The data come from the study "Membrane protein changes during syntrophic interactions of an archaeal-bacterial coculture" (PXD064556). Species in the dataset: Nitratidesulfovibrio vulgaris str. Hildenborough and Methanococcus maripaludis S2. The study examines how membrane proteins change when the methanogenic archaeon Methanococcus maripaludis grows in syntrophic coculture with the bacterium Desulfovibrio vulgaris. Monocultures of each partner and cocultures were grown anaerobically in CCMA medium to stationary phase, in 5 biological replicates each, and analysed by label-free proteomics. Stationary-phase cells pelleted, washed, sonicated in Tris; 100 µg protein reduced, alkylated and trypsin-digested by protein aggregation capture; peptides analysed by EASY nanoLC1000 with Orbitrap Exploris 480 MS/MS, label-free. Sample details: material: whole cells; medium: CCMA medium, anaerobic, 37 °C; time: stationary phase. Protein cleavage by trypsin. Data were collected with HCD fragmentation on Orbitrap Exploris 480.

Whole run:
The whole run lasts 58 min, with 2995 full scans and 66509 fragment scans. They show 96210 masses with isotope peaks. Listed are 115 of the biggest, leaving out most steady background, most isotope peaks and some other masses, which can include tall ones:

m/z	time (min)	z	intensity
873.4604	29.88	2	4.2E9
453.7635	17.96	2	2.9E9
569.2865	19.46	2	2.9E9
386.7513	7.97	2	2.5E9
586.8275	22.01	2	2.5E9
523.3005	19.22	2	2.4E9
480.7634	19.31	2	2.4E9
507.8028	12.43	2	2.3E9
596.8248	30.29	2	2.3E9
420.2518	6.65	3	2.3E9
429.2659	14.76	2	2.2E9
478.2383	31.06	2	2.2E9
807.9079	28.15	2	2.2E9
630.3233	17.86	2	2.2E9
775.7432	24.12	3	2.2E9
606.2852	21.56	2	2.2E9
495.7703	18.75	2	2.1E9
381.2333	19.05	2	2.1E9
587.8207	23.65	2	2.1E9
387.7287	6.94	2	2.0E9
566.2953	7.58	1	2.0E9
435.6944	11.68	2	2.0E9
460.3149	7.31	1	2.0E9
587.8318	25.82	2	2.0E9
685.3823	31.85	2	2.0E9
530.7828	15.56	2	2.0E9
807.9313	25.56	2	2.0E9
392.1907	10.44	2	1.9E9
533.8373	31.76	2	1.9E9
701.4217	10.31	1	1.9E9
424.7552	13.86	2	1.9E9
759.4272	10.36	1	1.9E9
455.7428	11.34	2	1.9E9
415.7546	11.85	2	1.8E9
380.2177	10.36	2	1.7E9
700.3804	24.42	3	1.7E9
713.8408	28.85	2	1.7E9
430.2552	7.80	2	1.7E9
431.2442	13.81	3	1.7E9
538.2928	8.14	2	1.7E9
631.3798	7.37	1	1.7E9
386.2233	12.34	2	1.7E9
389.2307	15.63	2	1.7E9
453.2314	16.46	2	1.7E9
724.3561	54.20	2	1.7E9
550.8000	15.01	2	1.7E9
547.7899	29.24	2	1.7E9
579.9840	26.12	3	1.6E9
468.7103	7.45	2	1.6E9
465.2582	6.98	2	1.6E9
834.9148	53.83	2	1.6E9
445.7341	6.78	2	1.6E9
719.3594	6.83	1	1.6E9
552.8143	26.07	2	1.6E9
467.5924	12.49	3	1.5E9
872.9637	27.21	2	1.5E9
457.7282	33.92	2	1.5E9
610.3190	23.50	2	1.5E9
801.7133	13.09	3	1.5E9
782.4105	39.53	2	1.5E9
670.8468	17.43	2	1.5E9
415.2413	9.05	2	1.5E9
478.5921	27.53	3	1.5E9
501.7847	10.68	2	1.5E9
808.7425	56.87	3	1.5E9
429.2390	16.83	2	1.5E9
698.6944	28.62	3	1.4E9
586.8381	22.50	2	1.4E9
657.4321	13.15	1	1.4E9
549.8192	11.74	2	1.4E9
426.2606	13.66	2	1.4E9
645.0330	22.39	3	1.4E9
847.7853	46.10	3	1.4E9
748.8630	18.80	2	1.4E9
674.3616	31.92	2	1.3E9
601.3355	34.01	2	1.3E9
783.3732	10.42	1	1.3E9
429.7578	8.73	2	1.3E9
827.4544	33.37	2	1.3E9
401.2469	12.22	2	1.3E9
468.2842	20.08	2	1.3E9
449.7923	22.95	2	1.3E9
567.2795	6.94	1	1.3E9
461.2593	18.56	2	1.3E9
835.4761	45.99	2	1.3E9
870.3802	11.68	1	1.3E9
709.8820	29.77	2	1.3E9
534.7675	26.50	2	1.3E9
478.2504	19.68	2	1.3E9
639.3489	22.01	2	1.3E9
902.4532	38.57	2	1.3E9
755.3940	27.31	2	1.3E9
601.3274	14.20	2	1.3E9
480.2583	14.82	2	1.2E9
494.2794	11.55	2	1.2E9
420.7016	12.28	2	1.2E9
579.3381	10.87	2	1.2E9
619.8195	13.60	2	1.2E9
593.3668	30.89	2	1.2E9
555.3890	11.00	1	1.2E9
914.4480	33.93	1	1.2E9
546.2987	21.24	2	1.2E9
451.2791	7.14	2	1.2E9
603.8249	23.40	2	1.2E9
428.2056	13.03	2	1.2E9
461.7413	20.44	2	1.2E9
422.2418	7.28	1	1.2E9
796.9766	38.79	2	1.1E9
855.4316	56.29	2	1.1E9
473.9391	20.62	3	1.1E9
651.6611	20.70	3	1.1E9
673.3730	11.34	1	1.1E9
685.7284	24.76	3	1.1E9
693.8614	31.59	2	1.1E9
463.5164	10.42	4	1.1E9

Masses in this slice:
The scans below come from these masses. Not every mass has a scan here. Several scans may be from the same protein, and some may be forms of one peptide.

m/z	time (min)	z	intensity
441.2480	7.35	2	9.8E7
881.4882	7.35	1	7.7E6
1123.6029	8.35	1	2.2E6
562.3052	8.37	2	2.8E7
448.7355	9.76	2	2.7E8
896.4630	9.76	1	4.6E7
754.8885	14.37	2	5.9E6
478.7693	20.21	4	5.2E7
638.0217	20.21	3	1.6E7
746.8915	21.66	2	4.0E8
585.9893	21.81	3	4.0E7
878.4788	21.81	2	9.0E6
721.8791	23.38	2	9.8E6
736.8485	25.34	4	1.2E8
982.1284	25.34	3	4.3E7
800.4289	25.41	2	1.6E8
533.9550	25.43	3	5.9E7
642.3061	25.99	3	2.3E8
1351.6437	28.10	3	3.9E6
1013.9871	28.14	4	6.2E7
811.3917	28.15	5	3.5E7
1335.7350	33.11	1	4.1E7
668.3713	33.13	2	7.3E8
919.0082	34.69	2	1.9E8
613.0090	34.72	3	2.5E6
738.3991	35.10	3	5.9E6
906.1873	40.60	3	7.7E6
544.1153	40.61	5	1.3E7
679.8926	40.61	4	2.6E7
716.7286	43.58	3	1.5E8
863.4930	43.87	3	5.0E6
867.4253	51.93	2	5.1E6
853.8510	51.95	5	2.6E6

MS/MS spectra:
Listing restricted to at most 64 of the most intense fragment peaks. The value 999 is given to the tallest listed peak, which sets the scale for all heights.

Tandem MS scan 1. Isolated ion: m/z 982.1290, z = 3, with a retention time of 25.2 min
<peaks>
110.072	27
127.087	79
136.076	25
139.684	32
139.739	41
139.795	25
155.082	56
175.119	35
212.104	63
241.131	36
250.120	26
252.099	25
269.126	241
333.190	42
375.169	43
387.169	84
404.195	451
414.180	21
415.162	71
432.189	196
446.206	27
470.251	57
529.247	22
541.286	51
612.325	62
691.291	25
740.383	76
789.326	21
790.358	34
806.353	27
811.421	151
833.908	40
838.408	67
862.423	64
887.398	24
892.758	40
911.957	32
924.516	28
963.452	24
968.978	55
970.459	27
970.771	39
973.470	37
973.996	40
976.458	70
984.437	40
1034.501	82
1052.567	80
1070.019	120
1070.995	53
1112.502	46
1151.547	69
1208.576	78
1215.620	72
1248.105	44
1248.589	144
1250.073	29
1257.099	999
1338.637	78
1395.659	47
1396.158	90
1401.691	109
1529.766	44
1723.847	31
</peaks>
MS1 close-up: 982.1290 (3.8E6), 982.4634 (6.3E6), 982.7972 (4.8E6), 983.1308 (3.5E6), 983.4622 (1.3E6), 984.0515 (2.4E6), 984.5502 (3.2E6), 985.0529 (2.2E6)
Sequences that fit:
#1 GPNYPNYAMNVGHQGEYAGIAQAAHSAR 0.99
Fragment annotation:
* 1257.099 = y24++
* 404.195 = a4
* 269.126 = b3
* 432.189 = b4
* 811.421 = y8
* 1248.589 = y24-NH3++
* 1070.019 = y21++
* 1401.691 = y14
* 1396.158 = y26++ iso1
* 1034.501 = y20++
* 1052.567 = y11
* 127.087 = a2
* 1338.637 = y25++
* 1208.576 = y23++
* 740.383 = y7
* 1215.620 = y12
* 415.162 = b4-NH3
* 976.458 = p-NH3+++
* 1151.547 = y22++
* 862.423 = y17++
* 212.104 = internal PN
* 612.325 = y6
* 470.251 = y4
* 155.082 = b2
* 968.978 = y19++
* 541.286 = y5
* 1395.659 = y26++
* 1529.766 = y15
* 1248.105 = y24-H2O++
* 375.169 = internal PNY
* 333.190 = y3
* 833.908 = y16++
* 892.758 = y25+++
* 241.131 = a3
* 175.119 = y1
* 911.957 = y18++
* 1723.847 = y17
* 924.516 = y9
* 110.072 = H immonium
* 806.353 = b7
* 446.206 = internal PNYA
* 136.076 = Y immonium
* 691.291 = internal PNYAMN
* 252.099 = b3-NH3
* 529.247 = b5
* 789.326 = b7-NH3
* 414.180 = b4-H2O

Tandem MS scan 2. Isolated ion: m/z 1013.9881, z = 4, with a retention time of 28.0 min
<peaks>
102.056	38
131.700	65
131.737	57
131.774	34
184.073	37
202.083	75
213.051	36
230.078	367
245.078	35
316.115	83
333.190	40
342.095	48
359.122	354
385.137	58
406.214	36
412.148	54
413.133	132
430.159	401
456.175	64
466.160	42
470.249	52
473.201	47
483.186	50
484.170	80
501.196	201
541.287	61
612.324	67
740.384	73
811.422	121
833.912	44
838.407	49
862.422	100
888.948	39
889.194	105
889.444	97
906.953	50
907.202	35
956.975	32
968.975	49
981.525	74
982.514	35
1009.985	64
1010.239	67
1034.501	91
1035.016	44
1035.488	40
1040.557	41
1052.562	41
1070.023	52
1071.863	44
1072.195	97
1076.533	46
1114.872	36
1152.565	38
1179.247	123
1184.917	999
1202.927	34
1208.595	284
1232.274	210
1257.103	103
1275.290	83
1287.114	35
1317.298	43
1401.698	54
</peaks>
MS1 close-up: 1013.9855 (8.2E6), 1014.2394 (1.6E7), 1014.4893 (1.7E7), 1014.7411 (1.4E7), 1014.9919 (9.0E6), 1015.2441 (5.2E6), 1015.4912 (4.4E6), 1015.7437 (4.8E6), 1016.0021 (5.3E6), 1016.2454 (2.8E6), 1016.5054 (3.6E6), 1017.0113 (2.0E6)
Relative to scan 1, the neutral mass is about 1108.56 Da heavier. Shared peaks include that scan's y11, y14, y16++, y17++, y19++, y20++, y21++ and y24++.
Sequences that fit:
#1 NDEAAPLELRGPNYPNYAMNVGHQGEYAGIAQAAHSAR 0.99
Fragment annotation:
* 1184.917 = y33+++
* 430.159 = b4
* 230.078 = b2
* 359.122 = b3
* 1208.595 = y34+++
* 1232.274 = y35+++
* 501.196 = b5
* 413.133 = b4-NH3
* 811.422 = y8
* 1257.103 = y24++
* 862.422 = y17++
* 1072.195 = y30+++ iso1
* 1034.501 = y20++
* 316.115 = internal DEA
* 1275.290 = y36+++
* 484.170 = b5-NH3
* 202.083 = a2
* 981.525 = y10
* 740.384 = y7
* 612.324 = y6
* 541.287 = y5
* 1401.698 = y14
* 412.148 = b4-H2O
* 470.249 = y4
* 1070.023 = y21++
* 483.186 = b5-H2O
* 838.407 = y24+++
* 968.975 = y19++
* 342.095 = b3-NH3
* 473.201 = a5
* 833.912 = y16++
* 1071.863 = y30+++
* 1052.562 = y11
* 333.190 = y3
* 1152.565 = y32+++
* 102.056 = E immonium
* 1114.872 = y31+++
* 406.214 = y8++
* 213.051 = b2-NH3
* 245.078 = internal DE

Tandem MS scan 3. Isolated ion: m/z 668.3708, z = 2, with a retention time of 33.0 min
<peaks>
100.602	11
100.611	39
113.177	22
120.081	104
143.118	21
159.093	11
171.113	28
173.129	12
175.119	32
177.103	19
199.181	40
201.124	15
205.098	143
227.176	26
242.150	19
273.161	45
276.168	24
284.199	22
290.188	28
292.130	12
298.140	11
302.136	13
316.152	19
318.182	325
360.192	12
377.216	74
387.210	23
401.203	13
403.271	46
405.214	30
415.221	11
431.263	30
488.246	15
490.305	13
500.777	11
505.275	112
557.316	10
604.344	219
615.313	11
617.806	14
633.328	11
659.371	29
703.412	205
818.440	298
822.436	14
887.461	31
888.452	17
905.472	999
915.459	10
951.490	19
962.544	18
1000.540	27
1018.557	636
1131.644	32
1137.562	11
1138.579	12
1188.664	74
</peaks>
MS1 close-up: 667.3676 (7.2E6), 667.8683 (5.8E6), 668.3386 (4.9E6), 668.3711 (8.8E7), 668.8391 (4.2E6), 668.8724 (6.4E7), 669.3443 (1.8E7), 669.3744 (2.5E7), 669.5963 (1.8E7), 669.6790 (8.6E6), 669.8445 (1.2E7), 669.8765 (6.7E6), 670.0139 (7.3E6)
Sequences that fit:
#1 FGILSDVVQTTR 0.99
Fragment annotation:
* 905.472 = y8
* 1018.557 = y9
* 318.182 = b3
* 818.440 = y7
* 604.344 = y5
* 703.412 = y6
* 205.098 = b2
* 505.275 = y4
* 120.081 = F immonium
* 1188.664 = y11
* 377.216 = y3
* 403.271 = a4
* 199.181 = internal IL-CO
* 175.119 = y1
* 1131.644 = y10
* 887.461 = y8-H2O
* 431.263 = b4
* 659.371 = p-H2O++
* 171.113 = internal GI
* 290.188 = a3
* 1000.540 = y9-H2O
* 227.176 = internal IL
* 276.168 = y2
* 284.199 = internal GIL
* 143.118 = internal GI-CO
* 177.103 = a2
* 316.152 = internal LSD
* 888.452 = y8-NH3
* 488.246 = y4-NH3
* 201.124 = internal LS
* 401.203 = internal SDVV
* 302.136 = internal SDV
* 360.192 = y3-NH3
* 173.129 = internal LS-CO
* 415.221 = internal LSDV
* 500.777 = y9-H2O++
* 615.313 = b6-H2O
* 633.328 = b6
* 298.140 = internal LSD-H2O
* 557.316 = y10-H2O++

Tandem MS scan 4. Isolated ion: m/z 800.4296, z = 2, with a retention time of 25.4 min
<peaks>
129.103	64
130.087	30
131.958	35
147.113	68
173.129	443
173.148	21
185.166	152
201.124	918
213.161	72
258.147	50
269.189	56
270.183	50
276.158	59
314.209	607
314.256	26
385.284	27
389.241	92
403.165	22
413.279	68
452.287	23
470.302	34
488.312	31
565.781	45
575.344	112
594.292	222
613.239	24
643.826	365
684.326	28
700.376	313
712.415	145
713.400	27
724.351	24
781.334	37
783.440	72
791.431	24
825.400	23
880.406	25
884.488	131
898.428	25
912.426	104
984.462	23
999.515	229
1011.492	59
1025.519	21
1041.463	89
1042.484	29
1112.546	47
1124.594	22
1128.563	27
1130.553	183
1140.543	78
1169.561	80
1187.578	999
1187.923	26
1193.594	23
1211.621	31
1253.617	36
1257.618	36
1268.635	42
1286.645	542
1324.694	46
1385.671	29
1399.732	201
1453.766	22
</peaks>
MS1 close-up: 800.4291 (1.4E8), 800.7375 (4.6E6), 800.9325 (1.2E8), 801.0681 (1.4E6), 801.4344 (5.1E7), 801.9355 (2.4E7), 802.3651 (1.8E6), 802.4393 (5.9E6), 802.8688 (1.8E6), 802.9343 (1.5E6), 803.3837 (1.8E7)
Sequences that fit:
#1 TVIVGMDTAHSVLEK 0.99
Fragment annotation:
* 1187.578 = y11
* 201.124 = b2
* 314.209 = b3
* 1286.645 = y12
* 173.129 = a2
* 643.826 = y12++
* 700.376 = y13++
* 999.515 = y9
* 594.292 = y11++
* 1399.732 = y13
* 1130.553 = y10
* 185.166 = internal VI-CO
* 884.488 = y8
* 575.344 = y5
* 389.241 = y3
* 1169.561 = y11-H2O
* 783.440 = y7
* 213.161 = internal VI
* 413.279 = b4
* 147.113 = y1
* 129.103 = y1-H2O
* 276.158 = y2
* 270.183 = internal IVG
* 258.147 = y2-H2O
* 1112.546 = b11
* 1324.694 = b13
* 565.781 = y10++
* 1268.635 = y12-H2O
* 470.302 = b5
* 488.312 = y4
* 1211.621 = b12
* 130.087 = y1-NH3
* 385.284 = a4
* 791.431 = p-H2O++
* 1193.594 = b12-H2O
* 452.287 = b5-H2O
* 403.165 = internal VGMD
* 1025.519 = b10

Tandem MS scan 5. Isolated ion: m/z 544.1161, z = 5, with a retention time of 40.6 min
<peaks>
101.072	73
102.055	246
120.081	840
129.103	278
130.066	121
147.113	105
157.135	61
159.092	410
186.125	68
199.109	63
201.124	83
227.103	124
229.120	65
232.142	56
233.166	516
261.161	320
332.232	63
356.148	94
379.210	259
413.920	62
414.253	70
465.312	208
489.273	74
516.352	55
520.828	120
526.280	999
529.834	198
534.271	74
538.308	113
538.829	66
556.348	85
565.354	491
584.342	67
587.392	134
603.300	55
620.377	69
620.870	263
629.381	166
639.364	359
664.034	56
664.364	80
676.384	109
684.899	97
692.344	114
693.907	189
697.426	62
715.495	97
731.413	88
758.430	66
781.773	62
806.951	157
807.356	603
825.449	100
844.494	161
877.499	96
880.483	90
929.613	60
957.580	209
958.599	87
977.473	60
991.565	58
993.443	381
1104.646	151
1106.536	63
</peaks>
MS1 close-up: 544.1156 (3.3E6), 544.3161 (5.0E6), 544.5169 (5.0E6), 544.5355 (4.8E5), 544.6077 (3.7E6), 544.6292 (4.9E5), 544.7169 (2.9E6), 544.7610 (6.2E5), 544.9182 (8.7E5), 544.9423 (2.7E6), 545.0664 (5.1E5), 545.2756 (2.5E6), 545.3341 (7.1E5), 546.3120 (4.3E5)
Sequences that fit:
#1 FLIDINKLFPEEQAETLKAAIGKK 0.50
#2 FLIDINKLFPEEQAETIKAAIGKK 0.50
Leucine and isoleucine cannot be told apart here.
Fragment annotation for the leading candidate:
* 120.081 = F immonium
* 233.166 = a2
* 565.354 = y11++
* 261.161 = b2
* 129.103 = y1-H2O
* 620.870 = y12-NH3++
* 102.055 = E immonium
* 957.580 = b8
* 465.312 = y9++
* 529.834 = y10++
* 693.907 = y13++
* 629.381 = y12++
* 844.494 = b7
* 806.951 = y15++
* 1104.646 = b9
* 587.392 = y6
* 227.103 = internal PE
* 520.828 = y10-H2O++
* 538.308 = y15+++
* 147.113 = y1
* 684.899 = y13-H2O++
* 356.148 = internal PEE
* 880.483 = y16++
* 556.348 = y11-H2O++
* 201.124 = internal ID-CO
* 489.273 = b4
* 101.072 = Q immonium
* 620.377 = y12-H2O++
* 186.125 = internal GK
* 584.342 = b5-H2O
* 758.430 = y14++
* 229.120 = internal ID
* 199.109 = internal PE-CO
* 332.232 = y3
* 781.773 = y21+++
* 929.613 = y9
* 516.352 = y5

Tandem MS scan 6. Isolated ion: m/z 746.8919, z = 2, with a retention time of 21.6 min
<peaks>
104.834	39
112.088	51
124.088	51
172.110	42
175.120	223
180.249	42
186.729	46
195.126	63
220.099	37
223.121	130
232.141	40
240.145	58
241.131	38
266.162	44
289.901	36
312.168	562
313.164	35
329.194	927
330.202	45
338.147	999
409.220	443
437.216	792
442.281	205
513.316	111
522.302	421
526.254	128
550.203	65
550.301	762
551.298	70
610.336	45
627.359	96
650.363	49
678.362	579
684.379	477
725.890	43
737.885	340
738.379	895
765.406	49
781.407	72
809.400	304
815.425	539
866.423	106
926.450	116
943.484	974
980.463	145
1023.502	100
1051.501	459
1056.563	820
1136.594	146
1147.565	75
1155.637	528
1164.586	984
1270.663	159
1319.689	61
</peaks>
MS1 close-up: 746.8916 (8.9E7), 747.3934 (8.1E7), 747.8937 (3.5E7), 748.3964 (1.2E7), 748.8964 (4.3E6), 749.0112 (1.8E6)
Sequences that fit: unknown

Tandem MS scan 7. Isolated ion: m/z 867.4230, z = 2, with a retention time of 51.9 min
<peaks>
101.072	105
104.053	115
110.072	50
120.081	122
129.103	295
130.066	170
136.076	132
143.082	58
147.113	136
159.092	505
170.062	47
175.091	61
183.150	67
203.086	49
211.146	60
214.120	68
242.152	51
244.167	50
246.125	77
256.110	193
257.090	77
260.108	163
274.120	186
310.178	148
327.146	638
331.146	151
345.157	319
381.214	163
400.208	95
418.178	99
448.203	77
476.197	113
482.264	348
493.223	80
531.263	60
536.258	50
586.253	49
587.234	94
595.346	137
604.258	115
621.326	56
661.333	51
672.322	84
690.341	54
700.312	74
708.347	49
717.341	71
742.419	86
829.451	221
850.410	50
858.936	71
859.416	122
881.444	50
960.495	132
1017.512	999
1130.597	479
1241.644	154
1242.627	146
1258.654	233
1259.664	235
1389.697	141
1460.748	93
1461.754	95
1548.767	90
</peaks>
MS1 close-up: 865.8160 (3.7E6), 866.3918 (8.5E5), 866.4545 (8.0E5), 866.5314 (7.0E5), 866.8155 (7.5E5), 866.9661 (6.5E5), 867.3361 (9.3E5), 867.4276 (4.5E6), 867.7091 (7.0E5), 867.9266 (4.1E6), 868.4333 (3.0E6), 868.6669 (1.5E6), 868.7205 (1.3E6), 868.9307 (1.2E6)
Sequences that fit:
#1 WSAMQIGMSFITAYK 0.90
Fragment annotation:
* 1017.512 = y9
* 327.146 = b3-H2O
* 159.092 = W immonium
* 1130.597 = y10
* 482.264 = y4
* 345.157 = b3
* 129.103 = y1-H2O
* 1259.664 = y11 iso1
* 1258.654 = y11
* 829.451 = y7
* 256.110 = b2-H2O
* 274.120 = b2
* 381.214 = y3
* 260.108 = internal MQ
* 331.146 = internal AMQ
* 310.178 = y2
* 1389.697 = y12
* 595.346 = y5
* 147.113 = y1
* 136.076 = Y immonium
* 960.495 = y8
* 120.081 = F immonium
* 604.258 = b5
* 104.053 = M immonium
* 476.197 = b4
* 101.072 = Q immonium
* 418.178 = internal SAMQ
* 1461.754 = y13 iso1
* 587.234 = b5-NH3
* 1460.748 = y13
* 742.419 = y6
* 448.203 = a4
* 246.125 = a2
* 700.312 = b6-NH3
* 717.341 = b6
* 175.091 = internal AM-CO
* 242.152 = internal QI
* 203.086 = internal AM
* 586.253 = b5-H2O

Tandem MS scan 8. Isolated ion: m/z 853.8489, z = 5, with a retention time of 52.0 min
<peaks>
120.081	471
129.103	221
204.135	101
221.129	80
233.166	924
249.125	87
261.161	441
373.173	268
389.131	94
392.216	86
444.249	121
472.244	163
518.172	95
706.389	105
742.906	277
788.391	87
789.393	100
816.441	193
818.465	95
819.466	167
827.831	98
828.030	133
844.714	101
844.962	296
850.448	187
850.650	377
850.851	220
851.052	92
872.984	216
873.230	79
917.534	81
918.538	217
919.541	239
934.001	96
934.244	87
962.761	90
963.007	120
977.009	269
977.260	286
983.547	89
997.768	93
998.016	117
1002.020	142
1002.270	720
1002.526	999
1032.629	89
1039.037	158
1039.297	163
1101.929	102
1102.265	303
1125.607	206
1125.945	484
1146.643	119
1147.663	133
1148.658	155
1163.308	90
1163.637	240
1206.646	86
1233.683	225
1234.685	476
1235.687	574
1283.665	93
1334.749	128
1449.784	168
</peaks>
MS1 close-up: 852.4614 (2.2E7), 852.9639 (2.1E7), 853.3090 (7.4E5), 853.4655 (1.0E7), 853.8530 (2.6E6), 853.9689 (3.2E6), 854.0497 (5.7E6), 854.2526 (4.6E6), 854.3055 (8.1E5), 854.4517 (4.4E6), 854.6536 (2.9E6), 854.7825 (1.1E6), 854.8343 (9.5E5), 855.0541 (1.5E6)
Sequences that fit:
#1 IFTGDDELADELDSRFLIDINKLFPEEQAETLKAAIGK 0.30
#2 IFTGDDELADELDSRFLIDINKLFPEEQAETIKAAIGK 0.30
#3 another sequence or form 0.40
Leucine and isoleucine cannot be told apart here.
Fragment annotation for the leading candidate:
* 233.166 = a2
* 1125.945 = y30+++ iso1
* 120.081 = F immonium
* 261.161 = b2
* 850.650 = p-NH3^5 iso1
* 1102.265 = y29+++ iso1
* 742.906 = y14++
* 1163.637 = y31+++ iso1
* 129.103 = y1-H2O
* 850.851 = p-NH3^5 iso2
* 872.984 = y16++
* 1125.607 = y30+++
* 816.441 = y15++
* 850.448 = p-NH3^5
* 1101.929 = y29+++
* 204.135 = y2
* 389.131 = internal TGDD
* 851.052 = p-NH3^5 iso3
* 1163.308 = y31+++
Apparently also in the isolation window: SGLDVSDIVLEALASSK, charge 2, m/z 852.46; its peaks: b4 373.173, y4 392.216, b5 472.244, y8 818.465, y9 917.534

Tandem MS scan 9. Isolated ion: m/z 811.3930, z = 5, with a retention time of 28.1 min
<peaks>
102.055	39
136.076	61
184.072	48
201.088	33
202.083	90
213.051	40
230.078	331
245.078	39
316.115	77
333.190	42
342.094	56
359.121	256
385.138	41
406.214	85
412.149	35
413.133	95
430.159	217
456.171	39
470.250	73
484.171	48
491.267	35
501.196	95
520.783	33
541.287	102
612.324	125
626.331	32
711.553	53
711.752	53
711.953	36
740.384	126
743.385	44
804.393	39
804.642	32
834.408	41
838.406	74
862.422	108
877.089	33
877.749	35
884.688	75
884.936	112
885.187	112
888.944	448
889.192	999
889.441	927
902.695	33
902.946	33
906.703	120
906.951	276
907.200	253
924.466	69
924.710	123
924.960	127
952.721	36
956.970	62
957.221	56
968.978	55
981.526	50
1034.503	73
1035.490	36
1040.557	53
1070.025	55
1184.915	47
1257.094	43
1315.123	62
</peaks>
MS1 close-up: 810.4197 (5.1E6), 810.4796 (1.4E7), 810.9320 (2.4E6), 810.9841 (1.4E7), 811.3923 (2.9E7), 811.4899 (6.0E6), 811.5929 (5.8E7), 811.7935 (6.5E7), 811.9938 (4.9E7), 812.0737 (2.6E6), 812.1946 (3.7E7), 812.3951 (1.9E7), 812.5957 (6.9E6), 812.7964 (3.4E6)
The same neutral mass as scan 2, in a different charge state and at about the same time. The peaks in common include that scan's y10, y17++, y19++, y20++, y21++, y24++, y24+++ and y33+++.
Sequences that fit:
#1 NDEAAPLELRGPNYPNYAMNVGHQGEYAGIAQAAHSAR 0.90
Fragment annotation:
* 230.078 = b2
* 359.121 = b3
* 430.159 = b4
* 740.384 = y7
* 612.324 = y6
* 862.422 = y17++
* 541.287 = y5
* 501.196 = b5
* 413.133 = b4-NH3
* 202.083 = a2
* 406.214 = y8++
* 316.115 = internal DEA
* 838.406 = y24+++
* 470.250 = y4
* 1034.503 = y20++
* 136.076 = Y immonium
* 342.094 = b3-NH3
* 1070.025 = y21++
* 968.978 = y19++
* 981.526 = y10
* 484.171 = b5-NH3
* 1184.915 = y33+++
* 1257.094 = y24++
* 333.190 = y3
* 213.051 = b2-NH3
* 102.055 = E immonium
* 412.149 = b4-H2O
* 491.267 = y10++
* 902.946 = y18-H2O++

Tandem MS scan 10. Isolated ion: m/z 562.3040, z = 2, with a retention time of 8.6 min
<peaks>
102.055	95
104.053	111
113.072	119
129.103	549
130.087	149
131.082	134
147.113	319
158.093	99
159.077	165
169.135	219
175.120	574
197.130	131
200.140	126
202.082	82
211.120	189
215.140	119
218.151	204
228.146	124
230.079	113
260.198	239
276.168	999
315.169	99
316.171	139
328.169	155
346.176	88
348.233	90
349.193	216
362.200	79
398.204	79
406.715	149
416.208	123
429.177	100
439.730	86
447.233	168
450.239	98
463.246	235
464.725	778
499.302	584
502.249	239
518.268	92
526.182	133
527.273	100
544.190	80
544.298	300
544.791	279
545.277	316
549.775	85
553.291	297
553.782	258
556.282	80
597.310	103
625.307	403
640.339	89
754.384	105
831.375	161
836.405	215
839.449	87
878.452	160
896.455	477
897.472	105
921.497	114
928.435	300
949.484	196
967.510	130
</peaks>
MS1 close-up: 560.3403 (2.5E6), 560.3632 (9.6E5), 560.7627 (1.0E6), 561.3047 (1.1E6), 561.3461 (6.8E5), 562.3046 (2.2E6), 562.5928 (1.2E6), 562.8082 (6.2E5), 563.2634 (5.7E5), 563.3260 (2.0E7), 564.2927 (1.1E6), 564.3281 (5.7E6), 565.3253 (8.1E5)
Sequences that fit:
#1 ARGPNEPGGIR 0.99
Fragment annotation:
* 499.302 = y5
* 175.120 = y1
* 896.455 = y9
* 625.307 = b6
* 553.291 = p-H2O++
* 553.782 = p-NH3++
* 836.405 = b9
* 949.484 = b10
* 211.120 = b2-NH3
* 878.452 = y9-H2O
* 228.146 = b2
* 921.497 = a10
* 597.310 = a6
* 158.093 = y1-NH3
* 102.055 = E immonium
* 518.268 = y10-NH3++
* 839.449 = y8
* 439.730 = y9-H2O++

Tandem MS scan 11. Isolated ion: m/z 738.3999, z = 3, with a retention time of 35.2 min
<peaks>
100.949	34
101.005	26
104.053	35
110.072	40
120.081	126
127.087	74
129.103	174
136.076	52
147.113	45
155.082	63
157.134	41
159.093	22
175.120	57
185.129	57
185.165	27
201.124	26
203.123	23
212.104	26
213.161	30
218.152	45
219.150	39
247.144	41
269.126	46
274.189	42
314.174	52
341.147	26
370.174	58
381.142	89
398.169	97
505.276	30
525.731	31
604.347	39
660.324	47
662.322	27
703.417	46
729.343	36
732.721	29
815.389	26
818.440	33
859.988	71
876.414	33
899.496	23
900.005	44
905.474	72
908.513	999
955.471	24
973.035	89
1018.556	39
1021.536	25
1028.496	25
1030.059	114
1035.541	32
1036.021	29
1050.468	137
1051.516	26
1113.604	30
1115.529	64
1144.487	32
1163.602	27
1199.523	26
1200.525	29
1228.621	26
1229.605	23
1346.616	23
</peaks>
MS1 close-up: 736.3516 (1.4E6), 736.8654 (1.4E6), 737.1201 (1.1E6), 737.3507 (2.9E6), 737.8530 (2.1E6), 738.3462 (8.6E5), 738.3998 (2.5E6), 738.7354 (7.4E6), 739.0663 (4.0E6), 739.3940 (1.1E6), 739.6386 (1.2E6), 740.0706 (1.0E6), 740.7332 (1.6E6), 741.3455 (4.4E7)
Against scan 3, this peptide measures about 877.45 Da heavier. Recurring here: that scan's y1, y4, y5, y6, y7, y8 and y9.
Sequences that fit:
#1 GPNEPGGIRFGILSDVVQTTR 0.99
Fragment annotation:
* 908.513 = y17++
* 120.081 = F immonium
* 1030.059 = y19++
* 398.169 = b4
* 973.035 = y18++
* 381.142 = b4-NH3
* 127.087 = a2
* 905.474 = y8
* 859.988 = y16++
* 155.082 = b2
* 370.174 = a4
* 175.120 = y1
* 314.174 = internal DVV
* 703.417 = y6
* 269.126 = b3
* 900.005 = y17-NH3++
* 604.347 = y5
* 1018.556 = y9
* 818.440 = y7
* 505.276 = y4
* 732.721 = p-NH3+++
* 201.124 = internal LS
* 341.147 = internal PNE
* 212.104 = internal PN
* 1021.536 = y19-NH3++

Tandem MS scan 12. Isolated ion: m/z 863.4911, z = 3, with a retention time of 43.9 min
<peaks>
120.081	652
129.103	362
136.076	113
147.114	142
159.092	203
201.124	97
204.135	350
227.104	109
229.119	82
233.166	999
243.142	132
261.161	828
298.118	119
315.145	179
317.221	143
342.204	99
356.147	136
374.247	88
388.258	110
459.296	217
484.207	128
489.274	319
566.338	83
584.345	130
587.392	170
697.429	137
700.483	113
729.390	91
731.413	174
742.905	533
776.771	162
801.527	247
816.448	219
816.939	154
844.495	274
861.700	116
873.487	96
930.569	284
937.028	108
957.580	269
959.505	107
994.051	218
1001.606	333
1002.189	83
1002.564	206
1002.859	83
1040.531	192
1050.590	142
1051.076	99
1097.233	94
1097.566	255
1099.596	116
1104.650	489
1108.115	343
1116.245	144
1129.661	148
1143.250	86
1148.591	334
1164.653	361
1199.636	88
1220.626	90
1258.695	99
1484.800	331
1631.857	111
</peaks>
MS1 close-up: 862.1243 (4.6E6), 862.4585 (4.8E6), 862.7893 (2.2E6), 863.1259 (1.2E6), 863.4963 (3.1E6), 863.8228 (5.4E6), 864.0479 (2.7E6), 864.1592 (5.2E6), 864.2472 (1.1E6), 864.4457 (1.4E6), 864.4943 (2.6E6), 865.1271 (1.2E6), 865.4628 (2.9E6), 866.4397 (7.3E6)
Sequences that fit:
#1 FLIDINKLFPEEQAETLKAAIGK 0.50
#2 FLIDINKLFPEEQAETIKAAIGK 0.50
Leucine and isoleucine cannot be told apart here.
Fragment annotation for the leading candidate:
* 233.166 = a2
* 261.161 = b2
* 120.081 = F immonium
* 742.905 = y14++
* 1104.650 = b9
* 129.103 = y1-H2O
* 1164.653 = y21++
* 204.135 = y2
* 1108.115 = y20++
* 1001.606 = y10
* 1484.800 = y14
* 489.274 = b4
* 930.569 = y9
* 844.495 = b7
* 957.580 = b8
* 801.527 = y8
* 816.448 = y15++
* 994.051 = y18++
* 459.296 = y5
* 587.392 = y6
* 776.771 = y21+++
* 1129.661 = y11
* 317.221 = y3
* 147.114 = y1
* 1050.590 = y19++
* 356.147 = internal PEE
* 584.345 = b5-H2O
* 484.207 = internal PEEQ
* 1099.596 = y20-NH3++
* 700.483 = y7
* 1631.857 = y15
* 388.258 = y4
* 227.104 = internal PE
* 937.028 = y17++
* 1258.695 = y12
* 342.204 = internal LID
* 201.124 = internal ID-CO
* 374.247 = b3
* 229.119 = internal ID

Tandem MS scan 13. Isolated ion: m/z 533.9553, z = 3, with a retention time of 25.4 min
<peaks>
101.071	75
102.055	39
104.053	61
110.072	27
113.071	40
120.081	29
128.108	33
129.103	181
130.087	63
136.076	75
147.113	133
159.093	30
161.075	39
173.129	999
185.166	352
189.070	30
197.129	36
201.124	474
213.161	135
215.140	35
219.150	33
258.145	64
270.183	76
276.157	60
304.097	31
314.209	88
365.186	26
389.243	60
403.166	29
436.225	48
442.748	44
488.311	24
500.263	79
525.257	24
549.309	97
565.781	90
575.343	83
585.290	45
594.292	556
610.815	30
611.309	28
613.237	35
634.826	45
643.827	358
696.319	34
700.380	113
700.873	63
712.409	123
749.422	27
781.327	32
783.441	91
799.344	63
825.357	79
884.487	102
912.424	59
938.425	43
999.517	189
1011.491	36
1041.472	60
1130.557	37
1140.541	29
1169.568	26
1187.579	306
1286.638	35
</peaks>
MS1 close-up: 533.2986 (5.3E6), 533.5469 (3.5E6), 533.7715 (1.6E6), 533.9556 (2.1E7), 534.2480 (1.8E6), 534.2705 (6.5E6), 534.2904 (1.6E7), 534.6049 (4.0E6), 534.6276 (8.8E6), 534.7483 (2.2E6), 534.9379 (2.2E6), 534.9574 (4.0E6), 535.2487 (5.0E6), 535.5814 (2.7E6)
Same neutral mass as scan 4, at another charge and at about the same time. The peaks in common include scan 4's y8, y9, y10, y10++, y11, y11++, y12 and y12++.
Sequences that fit:
#1 TVIVGMDTAHSVLEK 0.99
Fragment annotation:
* 173.129 = a2
* 594.292 = y11++
* 201.124 = b2
* 643.827 = y12++
* 185.166 = internal VI-CO
* 1187.579 = y11
* 999.517 = y9
* 129.103 = y1-H2O
* 213.161 = internal VI
* 147.113 = y1
* 712.409 = y6
* 884.487 = y8
* 783.441 = y7
* 565.781 = y10++
* 314.209 = b3
* 575.343 = y5
* 500.263 = y9++
* 270.183 = internal IVG
* 258.145 = y2-H2O
* 130.087 = y1-NH3
* 104.053 = M immonium
* 276.157 = y2
* 389.243 = y3
* 634.826 = y12-H2O++
* 585.290 = y11-H2O++
* 442.748 = y8++
* 102.055 = E immonium
* 161.075 = internal GM-CO
* 1130.557 = y10
* 1286.638 = y12
* 304.097 = internal GMD
* 189.070 = internal GM
* 403.166 = internal VGMD
* 110.072 = H immonium
* 1169.568 = y11-H2O
* 488.311 = y4

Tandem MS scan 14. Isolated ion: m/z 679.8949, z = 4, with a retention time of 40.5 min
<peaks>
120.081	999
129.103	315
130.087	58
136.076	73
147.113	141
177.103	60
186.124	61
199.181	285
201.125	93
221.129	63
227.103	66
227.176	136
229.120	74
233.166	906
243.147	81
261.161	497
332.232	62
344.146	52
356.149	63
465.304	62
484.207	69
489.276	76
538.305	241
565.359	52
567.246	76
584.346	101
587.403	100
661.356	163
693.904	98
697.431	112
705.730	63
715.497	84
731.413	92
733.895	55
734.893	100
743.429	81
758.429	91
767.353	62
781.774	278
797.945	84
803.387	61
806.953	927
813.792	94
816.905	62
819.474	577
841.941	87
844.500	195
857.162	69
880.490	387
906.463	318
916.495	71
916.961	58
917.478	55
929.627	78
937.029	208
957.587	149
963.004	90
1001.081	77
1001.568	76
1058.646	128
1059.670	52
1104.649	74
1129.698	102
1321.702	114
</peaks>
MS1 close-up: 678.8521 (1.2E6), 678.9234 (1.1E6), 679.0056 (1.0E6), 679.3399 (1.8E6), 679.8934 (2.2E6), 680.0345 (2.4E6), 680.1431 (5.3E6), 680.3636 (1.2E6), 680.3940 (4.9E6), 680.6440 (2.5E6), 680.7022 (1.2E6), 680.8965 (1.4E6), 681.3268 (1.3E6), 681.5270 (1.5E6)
Sequences that fit:
#1 FLIDINKLFPEEQAETLKAAIGKK 0.50
#2 FLIDINKLFPEEQAETIKAAIGKK 0.50
Leucine and isoleucine cannot be told apart here.
Fragment annotation for the leading candidate:
* 120.081 = F immonium
* 806.953 = y15++
* 233.166 = a2
* 819.474 = y22+++
* 261.161 = b2
* 880.490 = y16++
* 129.103 = y1-H2O
* 199.181 = internal LI-CO
* 781.774 = y21+++
* 538.305 = y15+++
* 937.029 = y17++
* 844.500 = b7
* 957.587 = b8
* 147.113 = y1
* 227.176 = internal LI
* 1058.646 = y10
* 1129.698 = y11
* 584.346 = b5-H2O
* 693.904 = y13++
* 201.125 = internal ID-CO
* 758.429 = y14++
* 715.497 = y7
* 797.945 = y15-H2O++
* 243.147 = b2-H2O
* 743.429 = y20+++
* 929.627 = y9
* 1001.081 = y18++
* 489.276 = b4
* 1104.649 = b9
* 229.120 = internal ID
* 857.162 = y23+++
* 484.207 = internal PEEQ
* 227.103 = internal PE
* 705.730 = y19+++
* 356.149 = internal PEE
* 465.304 = y9++
* 332.232 = y3
* 186.124 = internal GK
* 130.087 = y1-NH3
* 565.359 = y11++

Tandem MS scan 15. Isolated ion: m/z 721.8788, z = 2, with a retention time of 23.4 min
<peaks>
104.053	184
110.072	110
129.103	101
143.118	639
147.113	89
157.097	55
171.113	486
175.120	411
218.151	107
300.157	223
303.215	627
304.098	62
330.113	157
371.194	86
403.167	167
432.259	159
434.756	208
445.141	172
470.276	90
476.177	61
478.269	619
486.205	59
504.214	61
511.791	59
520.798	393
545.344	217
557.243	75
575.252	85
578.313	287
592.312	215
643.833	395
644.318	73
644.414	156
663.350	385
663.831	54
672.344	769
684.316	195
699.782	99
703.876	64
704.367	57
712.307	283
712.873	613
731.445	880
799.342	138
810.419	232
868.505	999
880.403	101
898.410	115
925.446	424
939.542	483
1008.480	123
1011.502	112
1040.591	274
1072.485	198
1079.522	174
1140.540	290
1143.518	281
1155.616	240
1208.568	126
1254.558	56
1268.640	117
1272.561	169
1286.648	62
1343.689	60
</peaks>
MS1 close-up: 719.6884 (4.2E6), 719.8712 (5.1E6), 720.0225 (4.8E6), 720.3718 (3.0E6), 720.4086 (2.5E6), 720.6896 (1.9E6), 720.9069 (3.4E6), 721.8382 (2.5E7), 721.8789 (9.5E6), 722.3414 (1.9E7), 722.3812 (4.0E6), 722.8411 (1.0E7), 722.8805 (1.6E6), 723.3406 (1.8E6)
Sequences that fit:
#1 VGMDTAHSVLEKR 0.99
Fragment annotation:
* 868.505 = y7
* 731.445 = y6
* 672.344 = y12++
* 303.215 = y2
* 712.873 = p-H2O++
* 939.542 = y8
* 175.120 = y1
* 643.833 = y11++
* 520.798 = y9++
* 1140.540 = b11
* 578.313 = y10++
* 712.307 = b7
* 1040.591 = y9
* 1155.616 = y10
* 545.344 = y4
* 434.756 = y7++
* 684.316 = a7
* 104.053 = M immonium
* 403.167 = b4
* 432.259 = y3
* 644.414 = y5
* 799.342 = b8
* 1268.640 = b12
* 898.410 = b9
* 1011.502 = b10
* 110.072 = H immonium
* 880.403 = b9-H2O
* 129.103 = a2
* 470.276 = y8++
* 575.252 = b6
* 557.243 = b6-H2O
* 304.098 = internal GMD
* 1286.648 = y11
* 504.214 = b5
* 1343.689 = y12
* 486.205 = b5-H2O
* 511.791 = y9-H2O++
* 157.097 = b2
* 663.831 = y12-NH3++

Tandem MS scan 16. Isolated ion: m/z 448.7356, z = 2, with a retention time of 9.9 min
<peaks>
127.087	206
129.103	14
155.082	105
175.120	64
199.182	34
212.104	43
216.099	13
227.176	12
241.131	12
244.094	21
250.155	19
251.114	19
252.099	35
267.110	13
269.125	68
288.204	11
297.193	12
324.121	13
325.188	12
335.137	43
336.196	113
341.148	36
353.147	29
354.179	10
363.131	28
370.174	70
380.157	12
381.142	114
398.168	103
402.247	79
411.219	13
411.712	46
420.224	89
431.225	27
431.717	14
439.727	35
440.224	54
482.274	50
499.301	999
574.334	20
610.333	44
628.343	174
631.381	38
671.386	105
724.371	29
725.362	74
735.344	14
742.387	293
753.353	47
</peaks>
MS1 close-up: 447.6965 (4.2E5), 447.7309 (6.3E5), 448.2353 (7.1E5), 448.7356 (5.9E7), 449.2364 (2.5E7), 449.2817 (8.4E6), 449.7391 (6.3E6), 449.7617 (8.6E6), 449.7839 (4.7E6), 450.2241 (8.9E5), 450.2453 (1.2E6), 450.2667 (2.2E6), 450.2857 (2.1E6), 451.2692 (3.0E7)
Against scan 10, the neutral mass is about 227.14 Da lighter. Recurring here: scan 10's y1 and y5. Moved by the same mass: scan 10's b6 to 398.168 (b4 here).
Sequences that fit:
#1 GPNEPGGIR 0.99
Fragment annotation:
* 499.301 = y5
* 742.387 = y7
* 127.087 = a2
* 628.343 = y6
* 381.142 = b4-NH3
* 155.082 = b2
* 398.168 = b4
* 420.224 = y8++
* 402.247 = y4
* 725.362 = y7-NH3
* 370.174 = a4
* 269.125 = b3
* 175.120 = y1
* 440.224 = p-NH3++
* 482.274 = y5-NH3
* 411.712 = y8-NH3++
* 610.333 = y6-H2O
* 212.104 = internal PN
* 341.148 = internal PNE
* 252.099 = b3-NH3
* 439.727 = p-H2O++
* 724.371 = y7-H2O
* 244.094 = internal NE
* 250.155 = y5++
* 251.114 = b3-H2O
* 216.099 = internal NE-CO
* 411.219 = y8-H2O++
* 241.131 = a3
* 380.157 = b4-H2O
* 325.188 = internal PGGI
* 288.204 = y2

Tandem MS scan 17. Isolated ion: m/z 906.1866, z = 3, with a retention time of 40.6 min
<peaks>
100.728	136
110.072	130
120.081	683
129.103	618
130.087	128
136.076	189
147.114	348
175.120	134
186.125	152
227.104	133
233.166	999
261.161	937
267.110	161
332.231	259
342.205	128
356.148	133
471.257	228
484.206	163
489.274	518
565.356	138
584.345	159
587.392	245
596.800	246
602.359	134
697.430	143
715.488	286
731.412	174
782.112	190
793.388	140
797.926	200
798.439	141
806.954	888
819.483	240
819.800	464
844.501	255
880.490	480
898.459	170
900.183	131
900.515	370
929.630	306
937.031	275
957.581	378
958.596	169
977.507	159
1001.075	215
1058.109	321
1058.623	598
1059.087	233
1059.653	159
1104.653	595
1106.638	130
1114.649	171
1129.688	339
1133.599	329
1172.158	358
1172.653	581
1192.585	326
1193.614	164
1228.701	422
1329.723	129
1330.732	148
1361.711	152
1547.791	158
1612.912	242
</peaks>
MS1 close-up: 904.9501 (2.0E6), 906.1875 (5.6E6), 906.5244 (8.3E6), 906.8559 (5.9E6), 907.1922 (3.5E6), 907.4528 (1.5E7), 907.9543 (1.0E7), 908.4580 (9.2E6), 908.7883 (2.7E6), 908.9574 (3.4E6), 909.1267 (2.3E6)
Sequences that fit:
#1 FLIDINKLFPEEQAETLKAAIGKK 0.50
#2 FLIDINKLFPEEQAETIKAAIGKK 0.50
Leucine and isoleucine cannot be told apart here.
Fragment annotation for the leading candidate:
* 233.166 = a2
* 261.161 = b2
* 806.954 = y15++
* 120.081 = F immonium
* 129.103 = y1-H2O
* 1104.653 = b9
* 1172.653 = y21++ iso1
* 489.274 = b4
* 880.490 = y16++
* 1228.701 = y22++
* 957.581 = b8
* 900.515 = p-NH3+++
* 1172.158 = y21++
* 147.114 = y1
* 1129.688 = y11
* 1058.109 = y19++
* 929.630 = y9
* 715.488 = y7
* 937.031 = y17++
* 332.231 = y3
* 844.501 = b7
* 587.392 = y6
* 1612.912 = y15
* 471.257 = b4-H2O
* 1001.075 = y18++
* 1114.649 = y20++
* 484.206 = internal PEEQ
* 584.345 = b5-H2O
* 186.125 = internal GK
* 798.439 = y15-NH3++
* 565.356 = y11++
* 602.359 = b5
* 356.148 = internal PEE
* 227.104 = internal PE
* 900.183 = p-H2O+++
* 130.087 = y1-NH3
* 342.205 = internal LID

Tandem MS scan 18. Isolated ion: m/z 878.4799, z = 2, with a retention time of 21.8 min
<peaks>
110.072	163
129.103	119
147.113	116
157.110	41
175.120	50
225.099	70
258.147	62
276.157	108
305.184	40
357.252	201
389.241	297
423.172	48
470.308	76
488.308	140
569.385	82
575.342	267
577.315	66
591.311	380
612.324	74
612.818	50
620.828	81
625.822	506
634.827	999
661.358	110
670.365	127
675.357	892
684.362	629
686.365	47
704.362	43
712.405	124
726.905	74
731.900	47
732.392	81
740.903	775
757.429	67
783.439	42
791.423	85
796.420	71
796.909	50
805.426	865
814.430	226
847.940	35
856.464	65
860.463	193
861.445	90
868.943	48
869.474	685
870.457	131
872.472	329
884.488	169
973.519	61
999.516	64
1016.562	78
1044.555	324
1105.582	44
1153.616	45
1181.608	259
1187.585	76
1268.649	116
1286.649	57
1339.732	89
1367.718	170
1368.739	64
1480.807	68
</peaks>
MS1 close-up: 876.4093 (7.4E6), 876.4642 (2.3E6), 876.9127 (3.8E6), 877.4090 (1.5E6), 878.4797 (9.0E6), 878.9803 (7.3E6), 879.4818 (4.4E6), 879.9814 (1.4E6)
Against scan 4, this peptide measures about 156.10 Da heavier. The peaks in common include that scan's y3, y4, y5, y7, y8, y9, y11 and y12. Shifted by that mass: that scan's b3 to 470.308 (b4 here), b4 to 569.385 (b5 here), b10 to 1181.608 (b11 here), b11 to 1268.649 (b12 here), b12 to 1367.718 (b13 here).
Sequences that fit:
#1 RTVIVGMDTAHSVLEK 0.99
Fragment annotation:
* 634.827 = b12++
* 675.357 = b13-H2O++
* 805.426 = b15++
* 740.903 = b14++
* 869.474 = p-H2O++
* 684.362 = b13++
* 625.822 = b12-H2O++
* 591.311 = b11++
* 872.472 = b8
* 1044.555 = b10
* 389.241 = y3
* 575.342 = y5
* 1181.608 = b11
* 1367.718 = b13
* 884.488 = y8
* 110.072 = H immonium
* 488.308 = y4
* 712.405 = y6
* 129.103 = y1-H2O
* 1268.649 = b12
* 147.113 = y1
* 276.157 = y2
* 791.423 = y15-H2O++
* 569.385 = b5
* 732.392 = b14-NH3++
* 1016.562 = a10
* 470.308 = b4
* 1187.585 = y11
* 796.420 = b15-H2O++
* 225.099 = internal HS
* 1480.807 = b14
* 999.516 = y9
* 258.147 = y2-H2O
* 973.519 = b9
* 1286.649 = y12
* 796.909 = b15-NH3++
* 731.900 = b14-H2O++
* 1153.616 = a11
* 783.439 = y7

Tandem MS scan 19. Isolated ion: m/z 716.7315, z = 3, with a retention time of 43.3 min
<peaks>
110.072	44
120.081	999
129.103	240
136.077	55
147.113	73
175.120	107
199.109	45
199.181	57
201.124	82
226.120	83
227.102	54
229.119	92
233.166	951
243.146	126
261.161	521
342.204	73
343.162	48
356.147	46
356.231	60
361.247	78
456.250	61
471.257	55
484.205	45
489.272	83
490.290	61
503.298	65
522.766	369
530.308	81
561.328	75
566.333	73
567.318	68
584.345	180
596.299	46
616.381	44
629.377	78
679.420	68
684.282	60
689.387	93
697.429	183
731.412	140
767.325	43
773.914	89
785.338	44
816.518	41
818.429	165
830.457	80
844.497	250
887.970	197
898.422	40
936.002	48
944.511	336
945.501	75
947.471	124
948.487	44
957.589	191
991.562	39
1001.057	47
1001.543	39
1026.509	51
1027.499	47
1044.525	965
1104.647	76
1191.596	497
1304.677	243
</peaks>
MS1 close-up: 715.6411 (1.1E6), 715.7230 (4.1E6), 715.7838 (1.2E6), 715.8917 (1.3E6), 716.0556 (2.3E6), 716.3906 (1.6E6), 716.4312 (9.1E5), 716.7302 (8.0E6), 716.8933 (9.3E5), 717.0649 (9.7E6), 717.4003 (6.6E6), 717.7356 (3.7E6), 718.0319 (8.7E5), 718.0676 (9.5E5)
Sequences that fit:
#1 FLIDINKLFPEEQAETLK 0.50
#2 FLIDINKLFPEEQAETIK 0.50
Leucine and isoleucine cannot be told apart here.
Fragment annotation for the leading candidate:
* 120.081 = F immonium
* 1044.525 = y9
* 233.166 = a2
* 261.161 = b2
* 1191.596 = y10
* 522.766 = y9++
* 944.511 = y16++
* 844.497 = b7
* 1304.677 = y11
* 129.103 = y1-H2O
* 887.970 = y15++
* 957.589 = b8
* 584.345 = b5-H2O
* 818.429 = y7
* 243.146 = internal NK
* 947.471 = y8
* 689.387 = y6
* 229.119 = internal ID
* 773.914 = y13++
* 489.272 = b4
* 201.124 = internal ID-CO
* 830.457 = y14++
* 361.247 = y3
* 1104.647 = b9
* 561.328 = y5
* 342.204 = internal LID
* 147.113 = y1
* 503.298 = internal NKLF
* 490.290 = y4
* 456.250 = internal IDIN
* 356.231 = b3-H2O
* 471.257 = internal DINK
* 227.102 = internal PE
* 1026.509 = y9-H2O
* 343.162 = internal DIN
* 936.002 = y16-NH3++
* 1027.499 = y9-NH3
* 1001.057 = y17++
* 356.147 = internal PEE
* 596.299 = y10++
* 199.109 = internal PE-CO
* 484.205 = internal PEEQ
* 1001.543 = b17++

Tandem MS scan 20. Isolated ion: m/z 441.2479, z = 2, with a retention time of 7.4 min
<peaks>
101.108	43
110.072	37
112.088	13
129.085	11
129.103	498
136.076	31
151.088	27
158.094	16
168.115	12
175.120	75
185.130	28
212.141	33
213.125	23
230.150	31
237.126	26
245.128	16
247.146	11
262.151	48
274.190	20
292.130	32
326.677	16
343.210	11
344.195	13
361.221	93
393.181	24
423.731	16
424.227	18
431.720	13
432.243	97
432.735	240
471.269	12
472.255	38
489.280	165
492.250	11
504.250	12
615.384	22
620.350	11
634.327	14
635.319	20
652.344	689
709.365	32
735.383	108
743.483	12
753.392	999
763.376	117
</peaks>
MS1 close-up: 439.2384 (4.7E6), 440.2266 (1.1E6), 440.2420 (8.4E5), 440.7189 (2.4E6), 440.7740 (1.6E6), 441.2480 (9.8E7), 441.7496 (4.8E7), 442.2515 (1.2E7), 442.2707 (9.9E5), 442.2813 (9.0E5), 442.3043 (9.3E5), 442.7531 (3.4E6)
Sequences that fit:
#1 KTYQVSR 0.99
Fragment annotation:
* 753.392 = y6
* 652.344 = y5
* 432.735 = p-NH3++
* 489.280 = y4
* 735.383 = y6-H2O
* 432.243 = p-H2O++
* 361.221 = y3
* 175.120 = y1
* 262.151 = y2
* 101.108 = a1
* 472.255 = y4-NH3
* 212.141 = b2-H2O
* 292.130 = internal YQ
* 230.150 = b2
* 136.076 = Y immonium
* 393.181 = internal TYQ
* 213.125 = b2-NH3
* 635.319 = y5-NH3
* 326.677 = y5++
* 245.128 = y2-NH3
* 158.094 = y1-NH3
* 112.088 = R-NH3 immonium
* 344.195 = y3-NH3
* 471.269 = y4-H2O
* 504.250 = b4-NH3
* 492.250 = internal TYQV
* 343.210 = y3-H2O

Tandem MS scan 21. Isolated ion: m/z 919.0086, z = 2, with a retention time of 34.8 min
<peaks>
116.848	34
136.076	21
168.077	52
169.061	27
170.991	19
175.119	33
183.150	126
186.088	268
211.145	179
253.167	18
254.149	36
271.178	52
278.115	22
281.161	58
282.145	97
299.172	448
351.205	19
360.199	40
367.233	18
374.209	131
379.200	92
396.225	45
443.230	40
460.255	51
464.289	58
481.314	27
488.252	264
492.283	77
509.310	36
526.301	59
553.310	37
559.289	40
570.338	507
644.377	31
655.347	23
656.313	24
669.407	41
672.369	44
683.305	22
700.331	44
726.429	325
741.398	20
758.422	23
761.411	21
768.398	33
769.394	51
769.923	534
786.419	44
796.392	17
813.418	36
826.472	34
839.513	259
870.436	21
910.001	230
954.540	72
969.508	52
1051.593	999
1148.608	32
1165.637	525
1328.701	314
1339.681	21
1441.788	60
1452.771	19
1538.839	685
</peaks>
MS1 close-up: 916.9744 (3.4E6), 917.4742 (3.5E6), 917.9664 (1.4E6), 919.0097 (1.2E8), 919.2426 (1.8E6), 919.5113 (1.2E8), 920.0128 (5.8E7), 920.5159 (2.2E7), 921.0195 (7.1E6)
Sequences that fit:
#1 QGIPLYNPDIGVPLGQR 0.99
Fragment annotation:
* 1051.593 = y10
* 1538.839 = y14
* 769.923 = y14++
* 1165.637 = y11
* 570.338 = y5
* 299.172 = b3
* 726.429 = y7
* 1328.701 = y12
* 186.088 = b2
* 488.252 = internal PLYN
* 839.513 = y8
* 910.001 = p-H2O++
* 211.145 = internal IP
* 374.209 = internal PLY
* 183.150 = internal IP-CO
* 282.145 = b3-NH3
* 379.200 = b4-NH3
* 492.283 = b5-NH3
* 954.540 = y9
* 1441.788 = y13
* 526.301 = y10++
* 281.161 = b3-H2O
* 168.077 = b2-H2O
* 271.178 = a3
* 769.394 = b7-NH3
* 396.225 = b4
* 786.419 = b7
* 672.369 = b6
* 700.331 = internal PLYNPD
* 669.407 = y6
* 360.199 = y3
* 553.310 = y5-NH3
* 254.149 = internal GVP
* 509.310 = b5
* 826.472 = y15++
* 175.119 = y1
* 1148.608 = y11-NH3
* 644.377 = a6
* 169.061 = b2-NH3
* 481.314 = a5
* 758.422 = a7
* 655.347 = b6-NH3
* 278.115 = internal YN
* 136.076 = Y immonium
* 761.411 = y14-NH3++
* 367.233 = internal IGVP

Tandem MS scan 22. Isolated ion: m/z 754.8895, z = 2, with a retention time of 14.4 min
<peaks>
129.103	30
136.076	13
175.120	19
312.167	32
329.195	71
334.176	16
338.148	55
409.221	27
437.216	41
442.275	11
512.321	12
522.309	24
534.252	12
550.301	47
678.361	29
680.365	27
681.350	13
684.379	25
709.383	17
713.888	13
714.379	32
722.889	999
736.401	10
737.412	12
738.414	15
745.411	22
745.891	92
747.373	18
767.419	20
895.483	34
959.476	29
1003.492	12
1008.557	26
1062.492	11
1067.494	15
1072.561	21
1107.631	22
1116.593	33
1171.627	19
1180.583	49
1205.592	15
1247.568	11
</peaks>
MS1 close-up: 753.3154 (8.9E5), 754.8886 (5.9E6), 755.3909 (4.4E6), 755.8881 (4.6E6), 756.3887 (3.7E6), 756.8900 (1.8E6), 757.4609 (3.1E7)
Sequences that fit: unknown

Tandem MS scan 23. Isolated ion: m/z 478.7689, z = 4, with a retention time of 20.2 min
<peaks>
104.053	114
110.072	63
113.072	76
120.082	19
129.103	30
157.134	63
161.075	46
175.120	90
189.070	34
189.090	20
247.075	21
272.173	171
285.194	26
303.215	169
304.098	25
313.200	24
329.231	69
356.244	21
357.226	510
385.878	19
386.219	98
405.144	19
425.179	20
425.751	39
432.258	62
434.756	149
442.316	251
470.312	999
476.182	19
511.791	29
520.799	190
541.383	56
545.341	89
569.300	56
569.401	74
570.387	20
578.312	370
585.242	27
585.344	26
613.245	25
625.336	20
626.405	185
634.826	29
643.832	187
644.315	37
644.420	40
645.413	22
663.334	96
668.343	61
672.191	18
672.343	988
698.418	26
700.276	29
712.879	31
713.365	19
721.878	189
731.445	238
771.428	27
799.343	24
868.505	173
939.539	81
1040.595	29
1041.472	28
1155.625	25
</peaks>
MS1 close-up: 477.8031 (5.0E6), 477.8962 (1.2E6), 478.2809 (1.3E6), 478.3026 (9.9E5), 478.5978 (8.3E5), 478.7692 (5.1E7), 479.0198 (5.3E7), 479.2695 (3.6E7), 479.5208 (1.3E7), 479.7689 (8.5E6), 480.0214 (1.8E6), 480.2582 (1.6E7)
Against scan 18, this peptide measures about 156.10 Da heavier. Recurring here: scan 18's b4 and b12++. Shifted by that mass: that scan's y1 to 303.215 (y2 here), y2 to 432.258 (y3 here), y3 to 545.341 (y4 here), y5 to 731.445 (y6 here), y6 to 868.505 (y7 here).
Sequences that fit:
#1 RTVIVGMDTAHSVLEKR 0.99
Fragment annotation:
* 470.312 = b4
* 672.343 = y12++
* 357.226 = b3
* 578.312 = y10++
* 442.316 = a4
* 731.445 = y6
* 520.799 = y9++
* 721.878 = y13++
* 643.832 = y11++
* 626.405 = b6
* 868.505 = y7
* 303.215 = y2
* 434.756 = y7++
* 104.053 = M immonium
* 663.334 = y12-H2O++
* 175.120 = y1
* 545.341 = y4
* 939.539 = y8
* 329.231 = a3
* 110.072 = H immonium
* 432.258 = y3
* 569.300 = y10-H2O++
* 161.075 = internal GM-CO
* 425.751 = y7-H2O++
* 189.070 = internal GM
* 712.879 = y13-H2O++
* 1040.595 = y9
* 634.826 = b12++
* 511.791 = y9-H2O++
* 285.194 = b5++
* 1155.625 = y10
* 304.098 = internal GMD
* 247.075 = internal MD
* 425.179 = internal DTAH
* 385.878 = y10+++
* 405.144 = internal GMDT
* 713.365 = y13-NH3++

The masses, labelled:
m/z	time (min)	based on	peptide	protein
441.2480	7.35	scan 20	KTYQVSR	mcrA
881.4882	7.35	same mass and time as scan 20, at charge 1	KTYQVSR	mcrA
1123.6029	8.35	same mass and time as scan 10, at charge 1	ARGPNEPGGIR	mcrA
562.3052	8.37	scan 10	ARGPNEPGGIR	mcrA
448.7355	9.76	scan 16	GPNEPGGIR	mcrA
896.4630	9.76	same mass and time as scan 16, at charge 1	GPNEPGGIR	mcrA
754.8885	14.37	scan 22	unlabelled	-
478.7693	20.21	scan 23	RTVIVGMDTAHSVLEKR	mcrA
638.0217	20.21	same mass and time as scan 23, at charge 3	RTVIVGMDTAHSVLEKR	mcrA
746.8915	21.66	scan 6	unlabelled	-
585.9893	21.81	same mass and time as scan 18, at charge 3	RTVIVGMDTAHSVLEK	mcrA
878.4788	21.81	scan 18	RTVIVGMDTAHSVLEK	mcrA
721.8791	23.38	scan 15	VGMDTAHSVLEKR	mcrA
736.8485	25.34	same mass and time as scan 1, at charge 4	GPNYPNYAMNVGHQGEYAGIAQAAHSAR	mcrA
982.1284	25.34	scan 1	GPNYPNYAMNVGHQGEYAGIAQAAHSAR	mcrA
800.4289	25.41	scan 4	TVIVGMDTAHSVLEK	mcrA
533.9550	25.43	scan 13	TVIVGMDTAHSVLEK	mcrA
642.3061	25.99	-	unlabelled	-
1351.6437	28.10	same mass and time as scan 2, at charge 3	NDEAAPLELRGPNYPNYAMNVGHQGEYAGIAQAAHSAR	mcrA
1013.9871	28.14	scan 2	NDEAAPLELRGPNYPNYAMNVGHQGEYAGIAQAAHSAR	mcrA
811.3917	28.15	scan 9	NDEAAPLELRGPNYPNYAMNVGHQGEYAGIAQAAHSAR	mcrA
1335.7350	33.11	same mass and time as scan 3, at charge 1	FGILSDVVQTTR	mcrA
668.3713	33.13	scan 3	FGILSDVVQTTR	mcrA
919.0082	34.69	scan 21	QGIPLYNPDIGVPLGQR	mcrA
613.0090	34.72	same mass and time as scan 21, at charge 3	QGIPLYNPDIGVPLGQR	mcrA
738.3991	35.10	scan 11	GPNEPGGIRFGILSDVVQTTR	mcrA
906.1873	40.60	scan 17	FLIDINKLFPEEQAETLKAAIGKK (I or L uncertain)	mcrA
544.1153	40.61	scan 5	FLIDINKLFPEEQAETLKAAIGKK (I or L uncertain)	mcrA
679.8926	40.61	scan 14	FLIDINKLFPEEQAETLKAAIGKK (I or L uncertain)	mcrA
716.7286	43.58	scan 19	FLIDINKLFPEEQAETLK (I or L uncertain)	mcrA
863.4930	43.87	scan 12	FLIDINKLFPEEQAETLKAAIGK (I or L uncertain)	mcrA
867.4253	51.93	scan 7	WSAMQIGMSFITAYK	mcrA
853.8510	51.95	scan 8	IFTGDDELADELDSRFLIDINKLFPEEQAETLKAAIGK (only a guess)	mcrA, if the peptide is right

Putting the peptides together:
- Scans 1, 2, 3, 4, 5, 7, 9, 10, 11, 12, 13, 14, 15, 16, 17, 18, 19, 20, 21 and 23: 16 peptides of Methyl-coenzyme M reductase subunit alpha (mcrA, Q6LWZ5, Methanococcus maripaludis). These scans cover residues 55-71, 107-123, 184-213, 230-244, 276-298 and 465-502 of its 553 residues. Scan 8 may belong here too.